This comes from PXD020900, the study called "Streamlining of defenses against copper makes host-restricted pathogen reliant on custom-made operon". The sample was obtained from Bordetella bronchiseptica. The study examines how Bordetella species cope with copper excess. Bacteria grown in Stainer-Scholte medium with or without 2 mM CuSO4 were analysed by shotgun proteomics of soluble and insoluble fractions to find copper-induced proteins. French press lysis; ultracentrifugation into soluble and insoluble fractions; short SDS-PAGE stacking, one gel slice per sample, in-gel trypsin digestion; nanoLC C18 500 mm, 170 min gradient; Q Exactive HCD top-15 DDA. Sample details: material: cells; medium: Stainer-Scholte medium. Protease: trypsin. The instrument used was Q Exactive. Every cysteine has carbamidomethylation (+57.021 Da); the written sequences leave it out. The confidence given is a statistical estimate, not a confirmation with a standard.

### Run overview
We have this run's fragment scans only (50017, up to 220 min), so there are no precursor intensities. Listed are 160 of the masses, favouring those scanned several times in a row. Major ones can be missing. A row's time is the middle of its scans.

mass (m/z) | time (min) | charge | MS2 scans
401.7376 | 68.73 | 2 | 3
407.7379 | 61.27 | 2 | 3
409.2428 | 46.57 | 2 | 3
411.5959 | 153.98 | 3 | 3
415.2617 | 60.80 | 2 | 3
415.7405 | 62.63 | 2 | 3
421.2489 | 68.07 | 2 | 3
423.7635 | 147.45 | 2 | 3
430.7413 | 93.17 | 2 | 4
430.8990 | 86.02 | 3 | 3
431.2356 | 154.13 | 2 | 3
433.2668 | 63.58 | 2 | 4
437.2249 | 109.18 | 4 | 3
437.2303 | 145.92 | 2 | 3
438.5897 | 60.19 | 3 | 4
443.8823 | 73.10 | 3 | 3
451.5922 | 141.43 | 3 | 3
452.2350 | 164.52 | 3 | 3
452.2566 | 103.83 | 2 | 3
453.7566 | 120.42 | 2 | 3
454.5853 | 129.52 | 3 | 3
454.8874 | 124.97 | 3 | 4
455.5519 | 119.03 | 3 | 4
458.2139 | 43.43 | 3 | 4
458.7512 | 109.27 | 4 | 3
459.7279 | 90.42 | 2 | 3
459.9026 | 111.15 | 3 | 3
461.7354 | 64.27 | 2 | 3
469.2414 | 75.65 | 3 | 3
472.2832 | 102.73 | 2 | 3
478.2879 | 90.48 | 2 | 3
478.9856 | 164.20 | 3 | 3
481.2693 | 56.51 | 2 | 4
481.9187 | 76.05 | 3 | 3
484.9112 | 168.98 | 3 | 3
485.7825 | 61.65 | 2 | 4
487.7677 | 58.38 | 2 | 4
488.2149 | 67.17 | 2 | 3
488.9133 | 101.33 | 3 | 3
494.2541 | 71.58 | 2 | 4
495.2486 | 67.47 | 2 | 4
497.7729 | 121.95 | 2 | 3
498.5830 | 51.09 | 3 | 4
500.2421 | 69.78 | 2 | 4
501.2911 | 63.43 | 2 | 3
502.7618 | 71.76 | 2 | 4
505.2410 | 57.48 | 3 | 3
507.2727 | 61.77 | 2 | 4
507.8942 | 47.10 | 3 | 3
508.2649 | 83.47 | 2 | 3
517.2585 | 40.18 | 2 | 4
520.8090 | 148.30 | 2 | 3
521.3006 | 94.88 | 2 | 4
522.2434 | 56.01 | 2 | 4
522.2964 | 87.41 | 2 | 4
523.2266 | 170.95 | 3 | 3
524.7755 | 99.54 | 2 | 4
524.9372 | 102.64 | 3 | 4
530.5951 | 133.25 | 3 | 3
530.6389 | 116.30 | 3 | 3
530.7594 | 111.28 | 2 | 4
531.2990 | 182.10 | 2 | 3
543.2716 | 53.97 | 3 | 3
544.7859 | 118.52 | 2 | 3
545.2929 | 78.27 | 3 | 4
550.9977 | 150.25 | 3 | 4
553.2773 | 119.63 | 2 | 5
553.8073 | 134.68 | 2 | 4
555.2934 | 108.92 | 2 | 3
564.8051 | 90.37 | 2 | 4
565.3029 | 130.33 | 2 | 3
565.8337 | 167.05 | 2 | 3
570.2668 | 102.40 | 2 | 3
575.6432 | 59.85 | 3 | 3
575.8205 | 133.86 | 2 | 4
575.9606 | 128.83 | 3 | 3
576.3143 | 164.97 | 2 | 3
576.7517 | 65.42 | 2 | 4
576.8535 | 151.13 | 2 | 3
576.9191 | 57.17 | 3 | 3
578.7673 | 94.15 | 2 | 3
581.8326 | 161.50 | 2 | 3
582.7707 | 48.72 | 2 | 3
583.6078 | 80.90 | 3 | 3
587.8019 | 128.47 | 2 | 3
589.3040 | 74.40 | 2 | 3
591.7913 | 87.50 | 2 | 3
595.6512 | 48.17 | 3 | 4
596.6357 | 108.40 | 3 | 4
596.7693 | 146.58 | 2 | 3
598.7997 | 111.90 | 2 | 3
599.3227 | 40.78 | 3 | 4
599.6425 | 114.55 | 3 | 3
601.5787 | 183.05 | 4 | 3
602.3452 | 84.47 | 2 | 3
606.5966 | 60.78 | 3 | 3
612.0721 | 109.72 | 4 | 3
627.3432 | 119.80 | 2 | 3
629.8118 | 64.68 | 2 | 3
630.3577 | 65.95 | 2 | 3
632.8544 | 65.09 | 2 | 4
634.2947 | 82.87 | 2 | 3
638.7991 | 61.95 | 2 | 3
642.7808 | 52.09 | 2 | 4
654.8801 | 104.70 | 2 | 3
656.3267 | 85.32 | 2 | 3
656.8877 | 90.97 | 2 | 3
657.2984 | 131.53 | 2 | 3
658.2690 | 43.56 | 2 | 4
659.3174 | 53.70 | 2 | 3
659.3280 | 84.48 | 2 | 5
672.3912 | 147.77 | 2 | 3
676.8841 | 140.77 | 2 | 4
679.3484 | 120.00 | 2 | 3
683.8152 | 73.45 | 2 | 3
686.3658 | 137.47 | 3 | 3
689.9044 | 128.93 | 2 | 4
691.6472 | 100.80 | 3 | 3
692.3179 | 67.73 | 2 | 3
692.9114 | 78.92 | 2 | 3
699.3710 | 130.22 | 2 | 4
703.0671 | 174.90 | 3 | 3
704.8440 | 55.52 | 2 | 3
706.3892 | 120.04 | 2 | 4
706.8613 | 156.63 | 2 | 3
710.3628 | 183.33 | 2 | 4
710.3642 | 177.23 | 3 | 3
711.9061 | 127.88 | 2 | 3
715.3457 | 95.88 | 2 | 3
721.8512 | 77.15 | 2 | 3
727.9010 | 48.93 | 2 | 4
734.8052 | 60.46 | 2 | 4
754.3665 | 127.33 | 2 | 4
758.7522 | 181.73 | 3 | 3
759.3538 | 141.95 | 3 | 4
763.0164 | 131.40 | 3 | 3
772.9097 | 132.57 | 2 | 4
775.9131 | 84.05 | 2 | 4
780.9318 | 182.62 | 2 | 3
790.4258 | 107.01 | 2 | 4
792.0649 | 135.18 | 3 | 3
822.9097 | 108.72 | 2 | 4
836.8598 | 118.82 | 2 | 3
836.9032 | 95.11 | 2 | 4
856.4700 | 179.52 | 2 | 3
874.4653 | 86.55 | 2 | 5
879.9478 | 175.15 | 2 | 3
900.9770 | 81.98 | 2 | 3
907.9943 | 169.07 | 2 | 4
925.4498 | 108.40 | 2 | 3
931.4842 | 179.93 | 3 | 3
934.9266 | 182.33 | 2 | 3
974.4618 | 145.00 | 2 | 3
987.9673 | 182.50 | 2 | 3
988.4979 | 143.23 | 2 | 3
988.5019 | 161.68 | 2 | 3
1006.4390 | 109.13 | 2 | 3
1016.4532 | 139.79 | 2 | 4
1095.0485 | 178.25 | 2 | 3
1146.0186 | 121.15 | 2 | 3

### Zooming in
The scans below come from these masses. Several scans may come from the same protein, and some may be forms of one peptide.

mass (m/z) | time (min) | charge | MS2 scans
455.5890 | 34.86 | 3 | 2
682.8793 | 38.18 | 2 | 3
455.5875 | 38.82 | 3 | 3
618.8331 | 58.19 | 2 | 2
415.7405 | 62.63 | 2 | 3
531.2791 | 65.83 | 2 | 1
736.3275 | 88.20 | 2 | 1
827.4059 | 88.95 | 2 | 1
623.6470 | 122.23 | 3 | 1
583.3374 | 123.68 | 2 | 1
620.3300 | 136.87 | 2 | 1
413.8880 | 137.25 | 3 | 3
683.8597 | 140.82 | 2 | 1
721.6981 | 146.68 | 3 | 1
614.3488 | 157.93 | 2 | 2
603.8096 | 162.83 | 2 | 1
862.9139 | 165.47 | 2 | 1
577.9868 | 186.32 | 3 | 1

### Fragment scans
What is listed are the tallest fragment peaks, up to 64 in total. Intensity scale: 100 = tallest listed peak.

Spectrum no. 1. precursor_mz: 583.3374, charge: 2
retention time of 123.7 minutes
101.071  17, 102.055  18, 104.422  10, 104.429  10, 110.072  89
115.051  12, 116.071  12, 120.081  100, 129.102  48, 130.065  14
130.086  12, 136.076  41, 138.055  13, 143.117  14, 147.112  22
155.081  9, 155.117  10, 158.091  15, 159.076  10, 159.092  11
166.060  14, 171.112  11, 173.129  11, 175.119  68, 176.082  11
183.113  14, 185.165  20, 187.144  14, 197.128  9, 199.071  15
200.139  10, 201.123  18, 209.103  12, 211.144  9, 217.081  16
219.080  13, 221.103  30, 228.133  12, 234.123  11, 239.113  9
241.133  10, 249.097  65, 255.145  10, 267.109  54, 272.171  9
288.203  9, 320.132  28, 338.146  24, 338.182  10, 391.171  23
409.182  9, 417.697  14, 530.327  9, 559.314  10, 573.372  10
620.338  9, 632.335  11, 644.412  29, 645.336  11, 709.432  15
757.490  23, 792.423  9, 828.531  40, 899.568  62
Likeliest peptide: EHAALAALLTR - 99%
Protein: Response regulator receiver domain protein (L490_4050, A0ABR4RHR1)
Ion assignments: 175.119 (y1+) | 573.372 (y5+) | 644.412 (y6+) | 757.490 (y7+) | 828.531 (y8+) | 899.568 (y9+) | 267.109 (b2+) | 338.146 (b3+) | 409.182 (b4+) | 158.091 (y1-NH3+) | 249.097 (b2-H2O+) | 320.132 (b3-H2O+) | 391.171 (b4-H2O+) | 102.055 (a1+) | 239.113 (a2+) | 209.103 (int. HA) | 110.072 (immonium H)

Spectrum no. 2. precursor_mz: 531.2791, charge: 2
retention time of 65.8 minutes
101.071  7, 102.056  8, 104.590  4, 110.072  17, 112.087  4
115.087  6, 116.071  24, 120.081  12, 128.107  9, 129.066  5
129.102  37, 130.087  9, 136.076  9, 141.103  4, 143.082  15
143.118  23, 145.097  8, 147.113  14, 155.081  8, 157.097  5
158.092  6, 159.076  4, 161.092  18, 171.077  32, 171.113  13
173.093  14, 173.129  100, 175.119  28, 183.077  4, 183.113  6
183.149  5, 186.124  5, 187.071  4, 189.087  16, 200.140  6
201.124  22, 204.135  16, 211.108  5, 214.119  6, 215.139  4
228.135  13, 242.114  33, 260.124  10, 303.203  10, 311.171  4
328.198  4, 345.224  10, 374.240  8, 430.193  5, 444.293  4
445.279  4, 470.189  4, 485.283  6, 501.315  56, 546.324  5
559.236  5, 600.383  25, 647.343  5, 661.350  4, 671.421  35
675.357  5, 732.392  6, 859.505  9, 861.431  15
Likeliest peptide: SIEADTAAVGK - 99%
Protein: UbiC transcription regulator-associated domain protein (L490_4936, A0ABR4RFT8)
Ion assignments: 147.113 (y1+) | 204.135 (y2+) | 303.203 (y3+) | 374.240 (y4+) | 445.279 (y5+) | 546.324 (y6+) | 661.350 (y7+) | 732.392 (y8+) | 861.431 (y9+) | 201.124 (b2+) | 129.102 (y1-H2O+) | 130.087 (y1-NH3+) | 186.124 (y2-H2O+) | 183.113 (b2-H2O+) | 173.129 (a2+) | 228.135 (int. AVG) | 102.056 (immonium E)

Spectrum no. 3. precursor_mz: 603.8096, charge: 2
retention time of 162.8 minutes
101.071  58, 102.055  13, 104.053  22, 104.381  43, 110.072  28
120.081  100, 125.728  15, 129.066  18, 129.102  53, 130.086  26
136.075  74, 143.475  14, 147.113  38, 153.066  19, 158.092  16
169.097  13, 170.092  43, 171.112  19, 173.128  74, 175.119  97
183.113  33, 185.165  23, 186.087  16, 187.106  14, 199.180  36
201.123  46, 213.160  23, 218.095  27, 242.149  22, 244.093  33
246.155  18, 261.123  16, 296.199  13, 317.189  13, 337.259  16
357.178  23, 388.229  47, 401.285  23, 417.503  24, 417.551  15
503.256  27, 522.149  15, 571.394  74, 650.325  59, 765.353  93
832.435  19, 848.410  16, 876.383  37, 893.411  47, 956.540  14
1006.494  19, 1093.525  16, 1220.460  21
Likeliest peptide: LSLQDFDAAAR - 99%
Protein: UbiC transcription regulator-associated domain protein (L490_4936, A0ABR4RFT8)
Ion assignments: 175.119 (y1+) | 246.155 (y2+) | 317.189 (y3+) | 388.229 (y4+) | 503.256 (y5+) | 650.325 (y6+) | 765.353 (y7+) | 893.411 (y8+) | 1006.494 (y9+) | 1093.525 (y10+) | 201.123 (b2+) | 158.092 (y1-NH3+) | 876.383 (y8-NH3+) | 183.113 (b2-H2O+) | 296.199 (b3-H2O+) | 173.128 (a2+) | 242.149 (int. LQ) | 244.093 (int. QD) | 357.178 (int. LQD) | 101.071 (immonium Q) | 120.081 (immonium F)

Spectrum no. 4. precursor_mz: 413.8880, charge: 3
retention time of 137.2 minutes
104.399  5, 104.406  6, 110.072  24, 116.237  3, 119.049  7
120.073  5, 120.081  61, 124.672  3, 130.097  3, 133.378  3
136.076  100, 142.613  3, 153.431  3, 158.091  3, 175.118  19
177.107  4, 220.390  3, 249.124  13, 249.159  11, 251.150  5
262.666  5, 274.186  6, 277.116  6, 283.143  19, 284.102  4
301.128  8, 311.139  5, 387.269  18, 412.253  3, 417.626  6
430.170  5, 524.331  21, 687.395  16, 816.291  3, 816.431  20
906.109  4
Likeliest peptide: IYFEYHLVR - 99%
Protein: Response regulator receiver domain protein (L490_5118, A0ABR4RGH0)
Ion assignments: 175.118 (y1+) | 274.186 (y2+) | 387.269 (y3+) | 524.331 (y4+) | 262.666 (y4++) | 687.395 (y5+) | 816.431 (y6+) | 158.091 (y1-NH3+) | 249.159 (a2+) | 249.124 (int. FE-CO) | 251.150 (int. HL) | 277.116 (int. FE) | 283.143 (int. YF-CO) | 301.128 (int. YH) | 311.139 (int. YF) | 430.170 (int. EYH) | 110.072 (immonium H) | 120.081 (immonium F) | 136.076 (immonium Y)

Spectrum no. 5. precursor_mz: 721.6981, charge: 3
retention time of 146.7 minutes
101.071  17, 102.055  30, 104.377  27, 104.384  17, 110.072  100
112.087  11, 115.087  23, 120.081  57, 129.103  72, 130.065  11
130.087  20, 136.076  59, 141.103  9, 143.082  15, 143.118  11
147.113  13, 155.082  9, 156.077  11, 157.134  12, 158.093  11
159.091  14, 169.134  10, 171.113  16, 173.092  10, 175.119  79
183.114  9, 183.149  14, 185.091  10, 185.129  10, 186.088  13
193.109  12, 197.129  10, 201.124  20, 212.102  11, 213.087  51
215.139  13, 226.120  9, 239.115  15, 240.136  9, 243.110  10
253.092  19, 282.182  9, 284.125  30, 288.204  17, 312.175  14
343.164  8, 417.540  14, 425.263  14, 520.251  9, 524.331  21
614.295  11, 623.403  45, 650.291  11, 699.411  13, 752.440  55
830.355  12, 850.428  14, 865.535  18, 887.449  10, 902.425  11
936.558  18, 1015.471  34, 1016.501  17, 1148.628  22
Likeliest peptide: VFTHESEANPDAIEVVLHR - 98%
Protein: Response regulator receiver domain protein (L490_4050, A0ABR4RHR1)
Ion assignments: 175.119 (y1+) | 312.175 (y2+) | 425.263 (y3+) | 524.331 (y4+) | 623.403 (y5+) | 752.440 (y6+) | 865.535 (y7+) | 936.558 (y8+) | 1148.628 (y10+) | 614.295 (b5+) | 830.355 (b7+) | 158.093 (y1-NH3+) | 284.125 (int. PDA) | 102.055 (immonium E) | 110.072 (immonium H) | 112.087 (immonium R-NH3) | 120.081 (immonium F)

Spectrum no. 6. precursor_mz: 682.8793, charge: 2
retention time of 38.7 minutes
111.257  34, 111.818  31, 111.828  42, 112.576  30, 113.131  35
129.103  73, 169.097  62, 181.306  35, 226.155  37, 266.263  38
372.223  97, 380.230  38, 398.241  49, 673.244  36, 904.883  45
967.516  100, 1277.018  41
Likeliest peptide: KPATPPSTAAAPGAK - 60%
Protein: Histone H1-like nucleoprotein HC2 (L490_4201, A0ABR4RHZ5), if the peptide is right
Ion assignments: 372.223 (y4+) | 967.516 (y11+) | 226.155 (b2+) | 398.241 (b4+) | 129.103 (y1-H2O+) | 380.230 (b4-H2O+)

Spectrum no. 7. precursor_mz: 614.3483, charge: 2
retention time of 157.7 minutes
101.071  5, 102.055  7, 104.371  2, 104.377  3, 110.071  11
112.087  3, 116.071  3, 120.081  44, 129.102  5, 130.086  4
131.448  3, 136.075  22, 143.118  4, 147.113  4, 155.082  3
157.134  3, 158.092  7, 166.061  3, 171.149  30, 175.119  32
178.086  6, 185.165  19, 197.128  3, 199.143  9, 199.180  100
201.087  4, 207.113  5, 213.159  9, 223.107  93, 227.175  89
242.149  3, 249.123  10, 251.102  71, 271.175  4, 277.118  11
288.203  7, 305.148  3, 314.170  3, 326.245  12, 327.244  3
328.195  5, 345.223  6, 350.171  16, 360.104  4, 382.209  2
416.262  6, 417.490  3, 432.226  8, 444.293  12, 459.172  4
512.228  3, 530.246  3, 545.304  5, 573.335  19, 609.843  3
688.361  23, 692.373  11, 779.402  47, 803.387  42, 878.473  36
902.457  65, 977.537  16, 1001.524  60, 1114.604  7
Likeliest peptide: ILVVDDEVGIR - 99%
Protein: Response regulator receiver domain protein (L490_5118, A0ABR4RGH0)
Ion assignments: 175.119 (y1+) | 288.203 (y2+) | 345.223 (y3+) | 444.293 (y4+) | 573.335 (y5+) | 688.361 (y6+) | 803.387 (y7+) | 902.457 (y8+) | 1001.524 (y9+) | 1114.604 (y10+) | 227.175 (b2+) | 326.245 (b3+) | 158.092 (y1-NH3+) | 271.175 (y2-NH3+) | 328.195 (y3-NH3+) | 199.180 (a2+) | 171.149 (int. VV-CO) | 185.165 (int. LV-CO) | 199.143 (int. VV) | 213.159 (int. LV) | 314.170 (int. VVD) | 360.104 (int. DDE) | 459.172 (int. VDDE) | 102.055 (immonium E) | 112.087 (immonium R-NH3)
Likely interfering peptide: SYVVSFEQLR, 2+, precursor 614.32. Ions: 251.102 (b2+) | 350.171 (b3+) | 416.262 (y3+) | 545.304 (y4+) | 692.373 (y5+) | 779.402 (y6+) | 878.473 (y7+) | 977.537 (y8+)

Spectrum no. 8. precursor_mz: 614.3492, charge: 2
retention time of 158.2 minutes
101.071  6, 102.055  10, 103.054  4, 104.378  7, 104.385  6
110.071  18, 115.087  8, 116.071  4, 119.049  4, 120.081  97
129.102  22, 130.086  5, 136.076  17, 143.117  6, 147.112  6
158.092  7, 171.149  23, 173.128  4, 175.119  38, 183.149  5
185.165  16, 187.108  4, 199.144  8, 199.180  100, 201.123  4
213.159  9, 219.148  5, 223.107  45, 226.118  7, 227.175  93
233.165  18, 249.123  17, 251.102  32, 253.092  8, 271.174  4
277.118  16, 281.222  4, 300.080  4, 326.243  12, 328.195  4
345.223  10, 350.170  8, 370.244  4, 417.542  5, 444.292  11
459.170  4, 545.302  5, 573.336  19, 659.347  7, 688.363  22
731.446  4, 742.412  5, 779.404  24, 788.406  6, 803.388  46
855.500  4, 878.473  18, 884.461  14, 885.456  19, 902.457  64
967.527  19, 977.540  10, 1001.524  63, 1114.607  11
Same precursor as scan 7. The peaks in common include that scan's y3+, y4+, y5+, y6+, y7+, y8+, y9+ and y10+.
Likeliest peptide: ILVVDDEVGIR - 99%
Protein: Response regulator receiver domain protein (L490_5118, A0ABR4RGH0)
Ion assignments: 175.119 (y1+) | 345.223 (y3+) | 444.292 (y4+) | 573.336 (y5+) | 688.363 (y6+) | 803.388 (y7+) | 902.457 (y8+) | 1001.524 (y9+) | 1114.607 (y10+) | 227.175 (b2+) | 326.243 (b3+) | 158.092 (y1-NH3+) | 271.174 (y2-NH3+) | 328.195 (y3-NH3+) | 199.180 (a2+) | 171.149 (int. VV-CO) | 185.165 (int. LV-CO) | 199.144 (int. VV) | 213.159 (int. LV) | 459.170 (int. VDDE) | 102.055 (immonium E)

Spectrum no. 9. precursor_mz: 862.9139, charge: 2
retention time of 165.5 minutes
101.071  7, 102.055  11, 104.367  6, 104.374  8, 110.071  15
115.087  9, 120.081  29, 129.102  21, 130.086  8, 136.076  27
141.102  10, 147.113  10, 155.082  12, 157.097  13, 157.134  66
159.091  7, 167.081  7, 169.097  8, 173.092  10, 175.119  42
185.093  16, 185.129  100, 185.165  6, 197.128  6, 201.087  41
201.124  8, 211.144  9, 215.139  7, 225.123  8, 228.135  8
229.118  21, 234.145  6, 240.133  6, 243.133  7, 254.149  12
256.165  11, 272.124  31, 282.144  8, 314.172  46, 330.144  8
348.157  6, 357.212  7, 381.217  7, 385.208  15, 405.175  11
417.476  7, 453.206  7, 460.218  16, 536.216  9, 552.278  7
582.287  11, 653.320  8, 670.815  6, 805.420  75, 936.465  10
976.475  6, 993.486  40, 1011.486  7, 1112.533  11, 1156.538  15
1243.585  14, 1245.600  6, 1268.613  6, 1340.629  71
Likeliest peptide: LAEAPSYGMPGVVYDR - 90%
Protein: CobQ/CobB/MinD/ParA nucleotide binding domain protein (L490_4849, A0ABR4RH69)
Ion assignments: 175.119 (y1+) | 453.206 (y3+) | 552.278 (y4+) | 805.420 (y7+) | 936.465 (y8+) | 993.486 (y9+) | 1156.538 (y10+) | 1243.585 (y11+) | 1340.629 (y12+) | 670.815 (y12++) | 185.129 (b2+) | 314.172 (b3+) | 385.208 (b4+) | 460.218 (y8-NH3++) | 157.134 (a2+) | 357.212 (a4+) | 129.102 (int. GV-CO) | 141.102 (int. AP-CO) | 155.082 (int. PG) | 157.097 (int. GV) | 167.081 (int. PS-H2O) | 169.097 (int. AP) | 173.092 (int. AE-CO) | 185.093 (int. PS) | 201.087 (int. AE) | 254.149 (int. PGV) | 256.165 (int. GVV) | 272.124 (int. AEA) | 330.144 (int. PSY-H2O) | 348.157 (int. PSY) | 405.175 (int. PSYG) | 536.216 (int. PSYGM) | 102.055 (immonium E) | 136.076 (immonium Y)

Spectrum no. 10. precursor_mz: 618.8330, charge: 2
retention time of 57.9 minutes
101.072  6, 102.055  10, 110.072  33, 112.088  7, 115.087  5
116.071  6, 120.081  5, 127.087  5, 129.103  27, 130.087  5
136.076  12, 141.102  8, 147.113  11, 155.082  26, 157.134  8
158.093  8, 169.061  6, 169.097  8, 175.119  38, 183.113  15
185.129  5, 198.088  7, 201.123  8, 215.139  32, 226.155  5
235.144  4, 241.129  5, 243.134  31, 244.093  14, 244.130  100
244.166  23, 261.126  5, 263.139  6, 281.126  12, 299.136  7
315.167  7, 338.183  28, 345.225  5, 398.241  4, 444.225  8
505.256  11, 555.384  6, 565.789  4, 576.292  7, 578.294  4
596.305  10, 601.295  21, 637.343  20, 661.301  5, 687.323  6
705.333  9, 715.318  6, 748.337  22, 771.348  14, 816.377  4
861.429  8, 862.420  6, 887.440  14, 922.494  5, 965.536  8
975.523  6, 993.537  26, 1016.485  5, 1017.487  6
Likeliest peptide: KPATPPSTAAAPGA - 70%
Protein: Histone H1-like nucleoprotein HC2 (L490_4201, A0ABR4RHZ5), if the peptide is right
Ion assignments: 244.130 (y3+) | 315.167 (y4+) | 226.155 (b2+) | 398.241 (b4+) | 922.494 (b10+) | 993.537 (b11+) | 975.523 (b11-H2O+) | 965.536 (a11+)

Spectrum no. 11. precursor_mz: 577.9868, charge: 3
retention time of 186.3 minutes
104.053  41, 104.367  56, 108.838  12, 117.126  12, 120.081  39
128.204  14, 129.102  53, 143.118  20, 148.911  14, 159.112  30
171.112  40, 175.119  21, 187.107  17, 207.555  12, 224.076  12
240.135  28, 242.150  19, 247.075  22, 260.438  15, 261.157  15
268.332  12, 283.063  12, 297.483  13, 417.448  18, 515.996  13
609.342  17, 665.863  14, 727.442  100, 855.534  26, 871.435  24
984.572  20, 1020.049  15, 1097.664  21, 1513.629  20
Likeliest peptide: IGAMDFLEKPITLQR - 99%
Protein: Response regulator receiver domain protein (L490_5118, A0ABR4RGH0)
Ion assignments: 175.119 (y1+) | 727.442 (y6+) | 855.534 (y7+) | 984.572 (y8+) | 1097.664 (y9+) | 171.112 (b2+) | 242.150 (b3+) | 143.118 (a2+) | 247.075 (int. MD) | 261.157 (int. FL) | 104.053 (immonium M) | 120.081 (immonium F)

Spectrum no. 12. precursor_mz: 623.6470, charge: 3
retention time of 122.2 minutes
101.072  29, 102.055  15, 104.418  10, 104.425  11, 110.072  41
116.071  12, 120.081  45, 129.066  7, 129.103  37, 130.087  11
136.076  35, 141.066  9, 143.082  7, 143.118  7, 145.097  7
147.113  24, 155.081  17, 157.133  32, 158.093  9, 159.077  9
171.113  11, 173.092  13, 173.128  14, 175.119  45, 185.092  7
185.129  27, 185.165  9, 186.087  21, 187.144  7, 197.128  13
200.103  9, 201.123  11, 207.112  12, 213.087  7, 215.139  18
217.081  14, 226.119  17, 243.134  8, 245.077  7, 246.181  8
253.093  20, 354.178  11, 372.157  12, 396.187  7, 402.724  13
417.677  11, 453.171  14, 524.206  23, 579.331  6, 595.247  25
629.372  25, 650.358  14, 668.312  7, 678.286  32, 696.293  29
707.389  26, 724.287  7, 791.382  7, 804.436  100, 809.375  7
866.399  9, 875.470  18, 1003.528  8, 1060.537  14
Likeliest peptide: HDEAAATLGQAPGAQLYR - 99%
Protein: UbiC transcription regulator-associated domain protein (L490_4936, A0ABR4RFT8)
Ion assignments: 175.119 (y1+) | 579.331 (y4+) | 650.358 (y5+) | 707.389 (y6+) | 804.436 (y7+) | 402.724 (y7++) | 875.470 (y8+) | 1003.528 (y9+) | 1060.537 (y10+) | 253.093 (b2+) | 453.171 (b4+) | 524.206 (b5+) | 595.247 (b6+) | 696.293 (b7+) | 809.375 (b8+) | 866.399 (b9+) | 158.093 (y1-NH3+) | 678.286 (b7-H2O+) | 396.187 (b8-H2O++) | 129.066 (int. GA) | 143.082 (int. AA) | 143.118 (int. LG-CO) | 145.097 (int. AT-CO) | 155.081 (int. PG) | 171.113 (int. LG) | 173.092 (int. AT) | 186.087 (int. GQ) | 187.144 (int. TL-CO) | 197.128 (int. TL-H2O) | 200.103 (int. QA) | 215.139 (int. TL) | 217.081 (int. DE-CO) | 226.119 (int. APG) | 245.077 (int. DE) | 354.178 (int. GQAP) | 101.072 (immonium Q) | 102.055 (immonium E) | 110.072 (immonium H) | 136.076 (immonium Y)

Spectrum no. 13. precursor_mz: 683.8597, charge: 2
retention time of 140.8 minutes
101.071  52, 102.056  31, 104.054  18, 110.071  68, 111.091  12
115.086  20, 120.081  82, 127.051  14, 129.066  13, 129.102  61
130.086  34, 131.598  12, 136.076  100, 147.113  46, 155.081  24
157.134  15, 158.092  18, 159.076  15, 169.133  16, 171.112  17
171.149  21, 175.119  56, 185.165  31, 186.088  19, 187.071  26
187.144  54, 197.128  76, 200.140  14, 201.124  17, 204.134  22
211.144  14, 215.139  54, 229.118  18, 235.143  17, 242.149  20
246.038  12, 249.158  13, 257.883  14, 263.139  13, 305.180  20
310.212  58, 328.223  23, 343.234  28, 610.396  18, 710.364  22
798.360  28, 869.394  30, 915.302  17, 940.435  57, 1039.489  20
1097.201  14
Likeliest peptide: ITLVAAGSSDFTGK - 90%
Protein: Receptor family ligand-binding protein (L490_1265, A0ABR4R8I4)
Ion assignments: 147.113 (y1+) | 204.134 (y2+) | 305.180 (y3+) | 798.360 (y8+) | 869.394 (y9+) | 940.435 (y10+) | 1039.489 (y11+) | 215.139 (b2+) | 328.223 (b3+) | 129.102 (y1-H2O+) | 130.086 (y1-NH3+) | 197.128 (b2-H2O+) | 310.212 (b3-H2O+) | 187.144 (a2+) | 242.149 (int. VAA) | 120.081 (immonium F)

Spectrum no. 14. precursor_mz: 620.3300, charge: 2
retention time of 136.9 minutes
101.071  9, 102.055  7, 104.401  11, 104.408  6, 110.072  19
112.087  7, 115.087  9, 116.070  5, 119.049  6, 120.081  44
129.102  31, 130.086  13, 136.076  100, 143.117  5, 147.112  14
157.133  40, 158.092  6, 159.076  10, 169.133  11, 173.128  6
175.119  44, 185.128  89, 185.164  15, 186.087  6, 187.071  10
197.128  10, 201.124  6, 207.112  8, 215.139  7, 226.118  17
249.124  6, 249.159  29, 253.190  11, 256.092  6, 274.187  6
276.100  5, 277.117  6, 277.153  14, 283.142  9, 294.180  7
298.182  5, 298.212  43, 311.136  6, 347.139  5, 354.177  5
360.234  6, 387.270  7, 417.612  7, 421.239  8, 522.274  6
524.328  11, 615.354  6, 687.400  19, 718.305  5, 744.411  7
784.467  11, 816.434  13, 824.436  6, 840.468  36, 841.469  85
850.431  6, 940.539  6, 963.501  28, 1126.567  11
The same neutral mass as scan 4, at another charge and at about the same time. Shared peaks include scan 4's y1+, y2+, y3+, y4+ and y6+.
Likeliest peptide: IYFEYHLVR - 99%
Protein: Response regulator receiver domain protein (L490_5118, A0ABR4RGH0)
Ion assignments: 175.119 (y1+) | 274.187 (y2+) | 387.270 (y3+) | 524.328 (y4+) | 816.434 (y6+) | 963.501 (y7+) | 1126.567 (y8+) | 277.153 (b2+) | 158.092 (y1-NH3+) | 249.159 (a2+) | 102.055 (immonium E) | 110.072 (immonium H) | 112.087 (immonium R-NH3) | 120.081 (immonium F) | 136.076 (immonium Y)

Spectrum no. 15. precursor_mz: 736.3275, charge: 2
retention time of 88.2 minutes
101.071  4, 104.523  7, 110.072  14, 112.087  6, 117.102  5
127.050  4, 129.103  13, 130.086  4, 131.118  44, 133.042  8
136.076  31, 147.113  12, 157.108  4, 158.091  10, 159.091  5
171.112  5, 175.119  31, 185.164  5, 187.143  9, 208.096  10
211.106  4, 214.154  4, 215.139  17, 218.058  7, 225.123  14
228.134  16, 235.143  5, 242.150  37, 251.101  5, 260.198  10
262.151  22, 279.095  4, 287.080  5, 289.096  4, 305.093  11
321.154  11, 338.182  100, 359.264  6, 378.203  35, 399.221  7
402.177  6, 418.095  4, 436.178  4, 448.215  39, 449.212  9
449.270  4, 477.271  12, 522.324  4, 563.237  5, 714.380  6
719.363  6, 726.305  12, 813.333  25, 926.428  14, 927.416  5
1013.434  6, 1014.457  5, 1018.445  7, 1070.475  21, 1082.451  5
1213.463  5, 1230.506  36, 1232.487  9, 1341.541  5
Likeliest peptide: LQCGSLSYDGESR - 99%
Protein: Response regulator receiver domain protein (L490_4050, A0ABR4RHR1)
Ion assignments: 175.119 (y1+) | 262.151 (y2+) | 448.215 (y4+) | 563.237 (y5+) | 726.305 (y6+) | 813.333 (y7+) | 926.428 (y8+) | 1070.475 (y10+) | 1230.506 (y11+) | 242.150 (b2+) | 402.177 (b3+) | 157.108 (y1-H2O+) | 158.091 (y1-NH3+) | 1341.541 (y12-NH3+) | 225.123 (b2-NH3+) | 214.154 (a2+) | 287.080 (int. CGS-H2O) | 305.093 (int. CGS) | 101.071 (immonium Q) | 112.087 (immonium R-NH3) | 133.042 (immonium C(cam)) | 136.076 (immonium Y)

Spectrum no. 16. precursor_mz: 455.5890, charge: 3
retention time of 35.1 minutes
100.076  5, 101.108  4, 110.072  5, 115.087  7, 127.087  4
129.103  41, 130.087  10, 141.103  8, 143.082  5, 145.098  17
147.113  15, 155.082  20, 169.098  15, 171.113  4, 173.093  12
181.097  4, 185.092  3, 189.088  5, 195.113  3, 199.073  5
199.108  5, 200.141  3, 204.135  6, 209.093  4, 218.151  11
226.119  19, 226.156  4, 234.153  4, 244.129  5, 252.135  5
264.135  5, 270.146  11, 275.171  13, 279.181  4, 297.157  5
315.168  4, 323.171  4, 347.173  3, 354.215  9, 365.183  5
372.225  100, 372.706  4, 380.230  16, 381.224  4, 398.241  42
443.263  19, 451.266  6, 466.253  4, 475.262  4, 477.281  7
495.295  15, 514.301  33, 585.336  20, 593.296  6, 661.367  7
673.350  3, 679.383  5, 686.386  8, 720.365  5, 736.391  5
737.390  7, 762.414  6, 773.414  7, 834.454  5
Likeliest peptide: KPATPPSTAAAPGAK - 99%
Protein: Histone H1-like nucleoprotein HC2 (L490_4201, A0ABR4RHZ5)
Ion assignments: 147.113 (y1+) | 218.151 (y2+) | 275.171 (y3+) | 372.225 (y4+) | 443.263 (y5+) | 514.301 (y6+) | 585.336 (y7+) | 686.386 (y8+) | 773.414 (y9+) | 226.156 (b2+) | 398.241 (b4+) | 495.295 (b5+) | 679.383 (b7+) | 129.103 (y1-H2O+) | 130.087 (y1-NH3+) | 200.141 (y2-H2O+) | 354.215 (y4-H2O+) | 475.262 (y11-H2O++) | 279.181 (b3-H2O+) | 380.230 (b4-H2O+) | 477.281 (b5-H2O+) | 661.367 (b7-H2O+) | 762.414 (b8-H2O+) | 101.108 (a1+) | 115.087 (int. AA-CO) | 127.087 (int. PG-CO) | 141.103 (int. PA-CO) | 143.082 (int. AA) | 145.098 (int. AT-CO) | 155.082 (int. PG) | 169.098 (int. PA) | 171.113 (int. TP-CO) | 173.093 (int. AT) | 181.097 (int. TP-H2O) | 185.092 (int. PS) | 189.088 (int. ST) | 195.113 (int. PP) | 199.108 (int. TP) | 226.119 (int. APG) | 244.129 (int. TAA) | 252.135 (int. PAT-H2O) | 270.146 (int. PAT) | 297.157 (int. AAPG) | 315.168 (int. TAAA)

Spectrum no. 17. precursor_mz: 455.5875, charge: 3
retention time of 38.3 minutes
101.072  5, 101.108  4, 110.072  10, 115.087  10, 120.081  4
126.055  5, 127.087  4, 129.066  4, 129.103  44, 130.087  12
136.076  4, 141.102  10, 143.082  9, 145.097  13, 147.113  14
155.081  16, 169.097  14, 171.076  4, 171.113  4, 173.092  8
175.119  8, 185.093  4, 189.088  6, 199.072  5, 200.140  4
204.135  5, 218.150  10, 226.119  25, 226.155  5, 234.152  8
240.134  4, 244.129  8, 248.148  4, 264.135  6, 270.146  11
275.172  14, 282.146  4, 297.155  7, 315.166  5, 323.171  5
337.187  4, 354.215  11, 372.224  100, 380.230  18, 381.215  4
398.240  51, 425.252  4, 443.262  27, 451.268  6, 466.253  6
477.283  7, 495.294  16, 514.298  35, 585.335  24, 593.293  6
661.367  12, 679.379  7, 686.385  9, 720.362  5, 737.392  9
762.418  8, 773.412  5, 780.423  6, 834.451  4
Same precursor as scan 16, but 3 min later. Shared peaks include that scan's y2+, y3+, y4+, y5+, y6+, y7+, y8+ and y9+.
Likeliest peptide: KPATPPSTAAAPGAK - 99%
Protein: Histone H1-like nucleoprotein HC2 (L490_4201, A0ABR4RHZ5)
Ion assignments: 147.113 (y1+) | 218.150 (y2+) | 275.172 (y3+) | 372.224 (y4+) | 443.262 (y5+) | 514.298 (y6+) | 585.335 (y7+) | 686.385 (y8+) | 773.412 (y9+) | 226.155 (b2+) | 398.240 (b4+) | 495.294 (b5+) | 248.148 (b5++) | 679.379 (b7+) | 780.423 (b8+) | 129.103 (y1-H2O+) | 130.087 (y1-NH3+) | 200.140 (y2-H2O+) | 354.215 (y4-H2O+) | 380.230 (b4-H2O+) | 381.215 (b4-NH3+) | 477.283 (b5-H2O+) | 661.367 (b7-H2O+) | 762.418 (b8-H2O+) | 101.108 (a1+) | 101.072 (int. GA-CO) | 115.087 (int. AA-CO) | 127.087 (int. PG-CO) | 129.066 (int. GA) | 141.102 (int. PA-CO) | 143.082 (int. AA) | 145.097 (int. AT-CO) | 155.081 (int. PG) | 169.097 (int. PA) | 171.076 (int. ST-H2O) | 173.092 (int. AT) | 185.093 (int. PS) | 189.088 (int. ST) | 226.119 (int. APG) | 240.134 (int. AAP) | 244.129 (int. TAA) | 264.135 (int. PPS-H2O) | 270.146 (int. PAT) | 282.146 (int. PPS) | 297.155 (int. AAPG) | 315.166 (int. TAAA)

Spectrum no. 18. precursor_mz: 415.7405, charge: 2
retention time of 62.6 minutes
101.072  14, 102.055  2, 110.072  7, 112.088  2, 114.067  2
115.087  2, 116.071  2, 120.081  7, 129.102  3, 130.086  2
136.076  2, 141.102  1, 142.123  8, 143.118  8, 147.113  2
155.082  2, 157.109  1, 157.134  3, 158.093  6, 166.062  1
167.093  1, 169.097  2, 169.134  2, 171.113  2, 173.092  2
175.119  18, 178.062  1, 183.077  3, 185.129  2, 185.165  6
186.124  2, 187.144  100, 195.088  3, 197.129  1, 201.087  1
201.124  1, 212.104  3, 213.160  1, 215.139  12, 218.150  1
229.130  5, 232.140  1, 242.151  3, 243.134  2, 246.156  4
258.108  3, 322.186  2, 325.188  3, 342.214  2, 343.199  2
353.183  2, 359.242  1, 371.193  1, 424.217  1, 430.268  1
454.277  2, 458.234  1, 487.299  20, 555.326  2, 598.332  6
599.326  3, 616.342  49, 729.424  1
Likeliest peptide: TIEAGLAR - 99%
Protein: Response regulator receiver domain protein (L490_5118, A0ABR4RGH0)
Ion assignments: 175.119 (y1+) | 246.156 (y2+) | 359.242 (y3+) | 487.299 (y5+) | 616.342 (y6+) | 729.424 (y7+) | 215.139 (b2+) | 157.109 (y1-H2O+) | 158.093 (y1-NH3+) | 229.130 (y2-NH3+) | 342.214 (y3-NH3+) | 598.332 (y6-H2O+) | 197.129 (b2-H2O+) | 187.144 (a2+) | 143.118 (int. GL-CO) | 157.134 (int. LA-CO) | 171.113 (int. GL) | 173.092 (int. EA-CO) | 183.077 (int. EA-H2O) | 185.129 (int. LA) | 201.087 (int. EA) | 242.151 (int. AGL) | 243.134 (int. IE) | 258.108 (int. EAG) | 371.193 (int. IEAG) | 102.055 (immonium E) | 112.088 (immonium R-NH3)

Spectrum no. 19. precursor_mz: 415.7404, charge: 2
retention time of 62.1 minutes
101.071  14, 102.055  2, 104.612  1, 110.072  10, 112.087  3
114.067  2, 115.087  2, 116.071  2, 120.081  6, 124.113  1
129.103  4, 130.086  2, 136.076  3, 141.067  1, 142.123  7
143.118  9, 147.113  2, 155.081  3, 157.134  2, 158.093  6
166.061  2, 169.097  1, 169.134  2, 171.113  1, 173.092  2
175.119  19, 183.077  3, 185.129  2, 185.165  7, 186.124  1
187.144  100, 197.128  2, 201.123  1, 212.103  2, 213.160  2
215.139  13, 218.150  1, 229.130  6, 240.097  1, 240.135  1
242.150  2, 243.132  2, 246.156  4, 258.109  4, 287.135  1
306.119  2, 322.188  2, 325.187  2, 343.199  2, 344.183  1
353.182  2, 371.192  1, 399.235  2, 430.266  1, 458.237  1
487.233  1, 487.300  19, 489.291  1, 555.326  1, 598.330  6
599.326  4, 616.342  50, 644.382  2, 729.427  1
Same precursor as scan 18. Shared peaks include that scan's b2+, y1+, y2+, y5+, y6+ and y7+.
Likeliest peptide: TIEAGLAR - 99%
Protein: Response regulator receiver domain protein (L490_5118, A0ABR4RGH0)
Ion assignments: 175.119 (y1+) | 246.156 (y2+) | 487.300 (y5+) | 616.342 (y6+) | 729.427 (y7+) | 215.139 (b2+) | 344.183 (b3+) | 158.093 (y1-NH3+) | 229.130 (y2-NH3+) | 399.235 (y4-NH3+) | 598.330 (y6-H2O+) | 197.128 (b2-H2O+) | 187.144 (a2+) | 143.118 (int. GL-CO) | 157.134 (int. LA-CO) | 171.113 (int. GL) | 185.129 (int. LA) | 240.097 (int. EAG-H2O) | 242.150 (int. AGL) | 243.132 (int. IE) | 258.109 (int. EAG) | 371.192 (int. IEAG) | 102.055 (immonium E) | 112.087 (immonium R-NH3)

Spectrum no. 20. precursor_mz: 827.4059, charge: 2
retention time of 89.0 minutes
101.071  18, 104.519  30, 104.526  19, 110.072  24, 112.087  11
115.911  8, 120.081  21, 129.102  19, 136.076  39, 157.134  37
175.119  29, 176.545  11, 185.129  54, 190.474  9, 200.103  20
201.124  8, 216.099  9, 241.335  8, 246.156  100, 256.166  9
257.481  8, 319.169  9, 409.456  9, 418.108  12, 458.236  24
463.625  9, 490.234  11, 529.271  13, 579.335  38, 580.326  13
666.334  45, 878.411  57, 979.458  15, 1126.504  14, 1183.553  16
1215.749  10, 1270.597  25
Likeliest peptide: ALAQSGFTPDHAPDAR - 99%
Protein: Response regulator receiver domain protein (L490_4050, A0ABR4RHR1)
Ion assignments: 175.119 (y1+) | 246.156 (y2+) | 458.236 (y4+) | 529.271 (y5+) | 666.334 (y6+) | 878.411 (y8+) | 979.458 (y9+) | 490.234 (y9++) | 1183.553 (y11+) | 185.129 (b2+) | 256.166 (b3+) | 157.134 (a2+) | 200.103 (int. AQ) | 216.099 (int. QS) | 101.071 (immonium Q) | 110.072 (immonium H) | 112.087 (immonium R-NH3) | 120.081 (immonium F)

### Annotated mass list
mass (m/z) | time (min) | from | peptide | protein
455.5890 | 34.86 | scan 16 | KPATPPSTAAAPGAK | Histone H1-like nucleoprotein HC2 (A0ABR4RHZ5)
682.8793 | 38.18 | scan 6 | KPATPPSTAAAPGAK (uncertain) | Histone H1-like nucleoprotein HC2 (A0ABR4RHZ5), if the peptide is right
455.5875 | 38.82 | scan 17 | KPATPPSTAAAPGAK | Histone H1-like nucleoprotein HC2 (A0ABR4RHZ5)
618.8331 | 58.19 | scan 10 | KPATPPSTAAAPGA (uncertain) | Histone H1-like nucleoprotein HC2 (A0ABR4RHZ5), if the peptide is right
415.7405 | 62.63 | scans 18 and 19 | TIEAGLAR | Response regulator receiver domain protein (A0ABR4RGH0)
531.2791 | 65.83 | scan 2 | SIEADTAAVGK | UbiC transcription regulator-associated domain protein (A0ABR4RFT8)
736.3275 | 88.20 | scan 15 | LQCGSLSYDGESR | Response regulator receiver domain protein (A0ABR4RHR1)
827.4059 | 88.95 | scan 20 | ALAQSGFTPDHAPDAR | Response regulator receiver domain protein (A0ABR4RHR1)
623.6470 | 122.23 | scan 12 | HDEAAATLGQAPGAQLYR | UbiC transcription regulator-associated domain protein (A0ABR4RFT8)
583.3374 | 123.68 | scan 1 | EHAALAALLTR | Response regulator receiver domain protein (A0ABR4RHR1)
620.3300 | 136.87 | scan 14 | IYFEYHLVR | Response regulator receiver domain protein (A0ABR4RGH0)
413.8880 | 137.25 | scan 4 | IYFEYHLVR | Response regulator receiver domain protein (A0ABR4RGH0)
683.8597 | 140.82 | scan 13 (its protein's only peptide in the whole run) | ITLVAAGSSDFTGK | Receptor family ligand-binding protein (A0ABR4R8I4) (rests on one peptide)
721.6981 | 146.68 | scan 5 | VFTHESEANPDAIEVVLHR | Response regulator receiver domain protein (A0ABR4RHR1)
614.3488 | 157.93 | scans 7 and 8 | ILVVDDEVGIR | Response regulator receiver domain protein (A0ABR4RGH0)
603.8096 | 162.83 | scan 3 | LSLQDFDAAAR | UbiC transcription regulator-associated domain protein (A0ABR4RFT8)
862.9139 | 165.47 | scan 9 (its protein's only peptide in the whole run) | LAEAPSYGMPGVVYDR | CobQ/CobB/MinD/ParA nucleotide binding domain protein (A0ABR4RH69) (rests on one peptide)
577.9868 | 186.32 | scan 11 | IGAMDFLEKPITLQR | Response regulator receiver domain protein (A0ABR4RGH0)

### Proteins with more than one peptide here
- Scans 1, 5, 15 and 20: 4 peptides of Response regulator receiver domain protein (L490_4050, A0ABR4RHR1). These scans cover residues 19-34, 127-139, 154-164 and 178-196 of its 228 residues.
- Scans 2, 3 and 12: 3 peptides of UbiC transcription regulator-associated domain protein (L490_4936, A0ABR4RFT8). These scans cover residues 30-40, 120-137 and 164-174 of its 258 residues.
- Scans 4, 7, 8, 11, 14, 18 and 19: 4 peptides of Response regulator receiver domain protein (L490_5118, A0ABR4RGH0). These scans cover residues 4-14, 95-109, 113-120 and 185-193 of its 229 residues.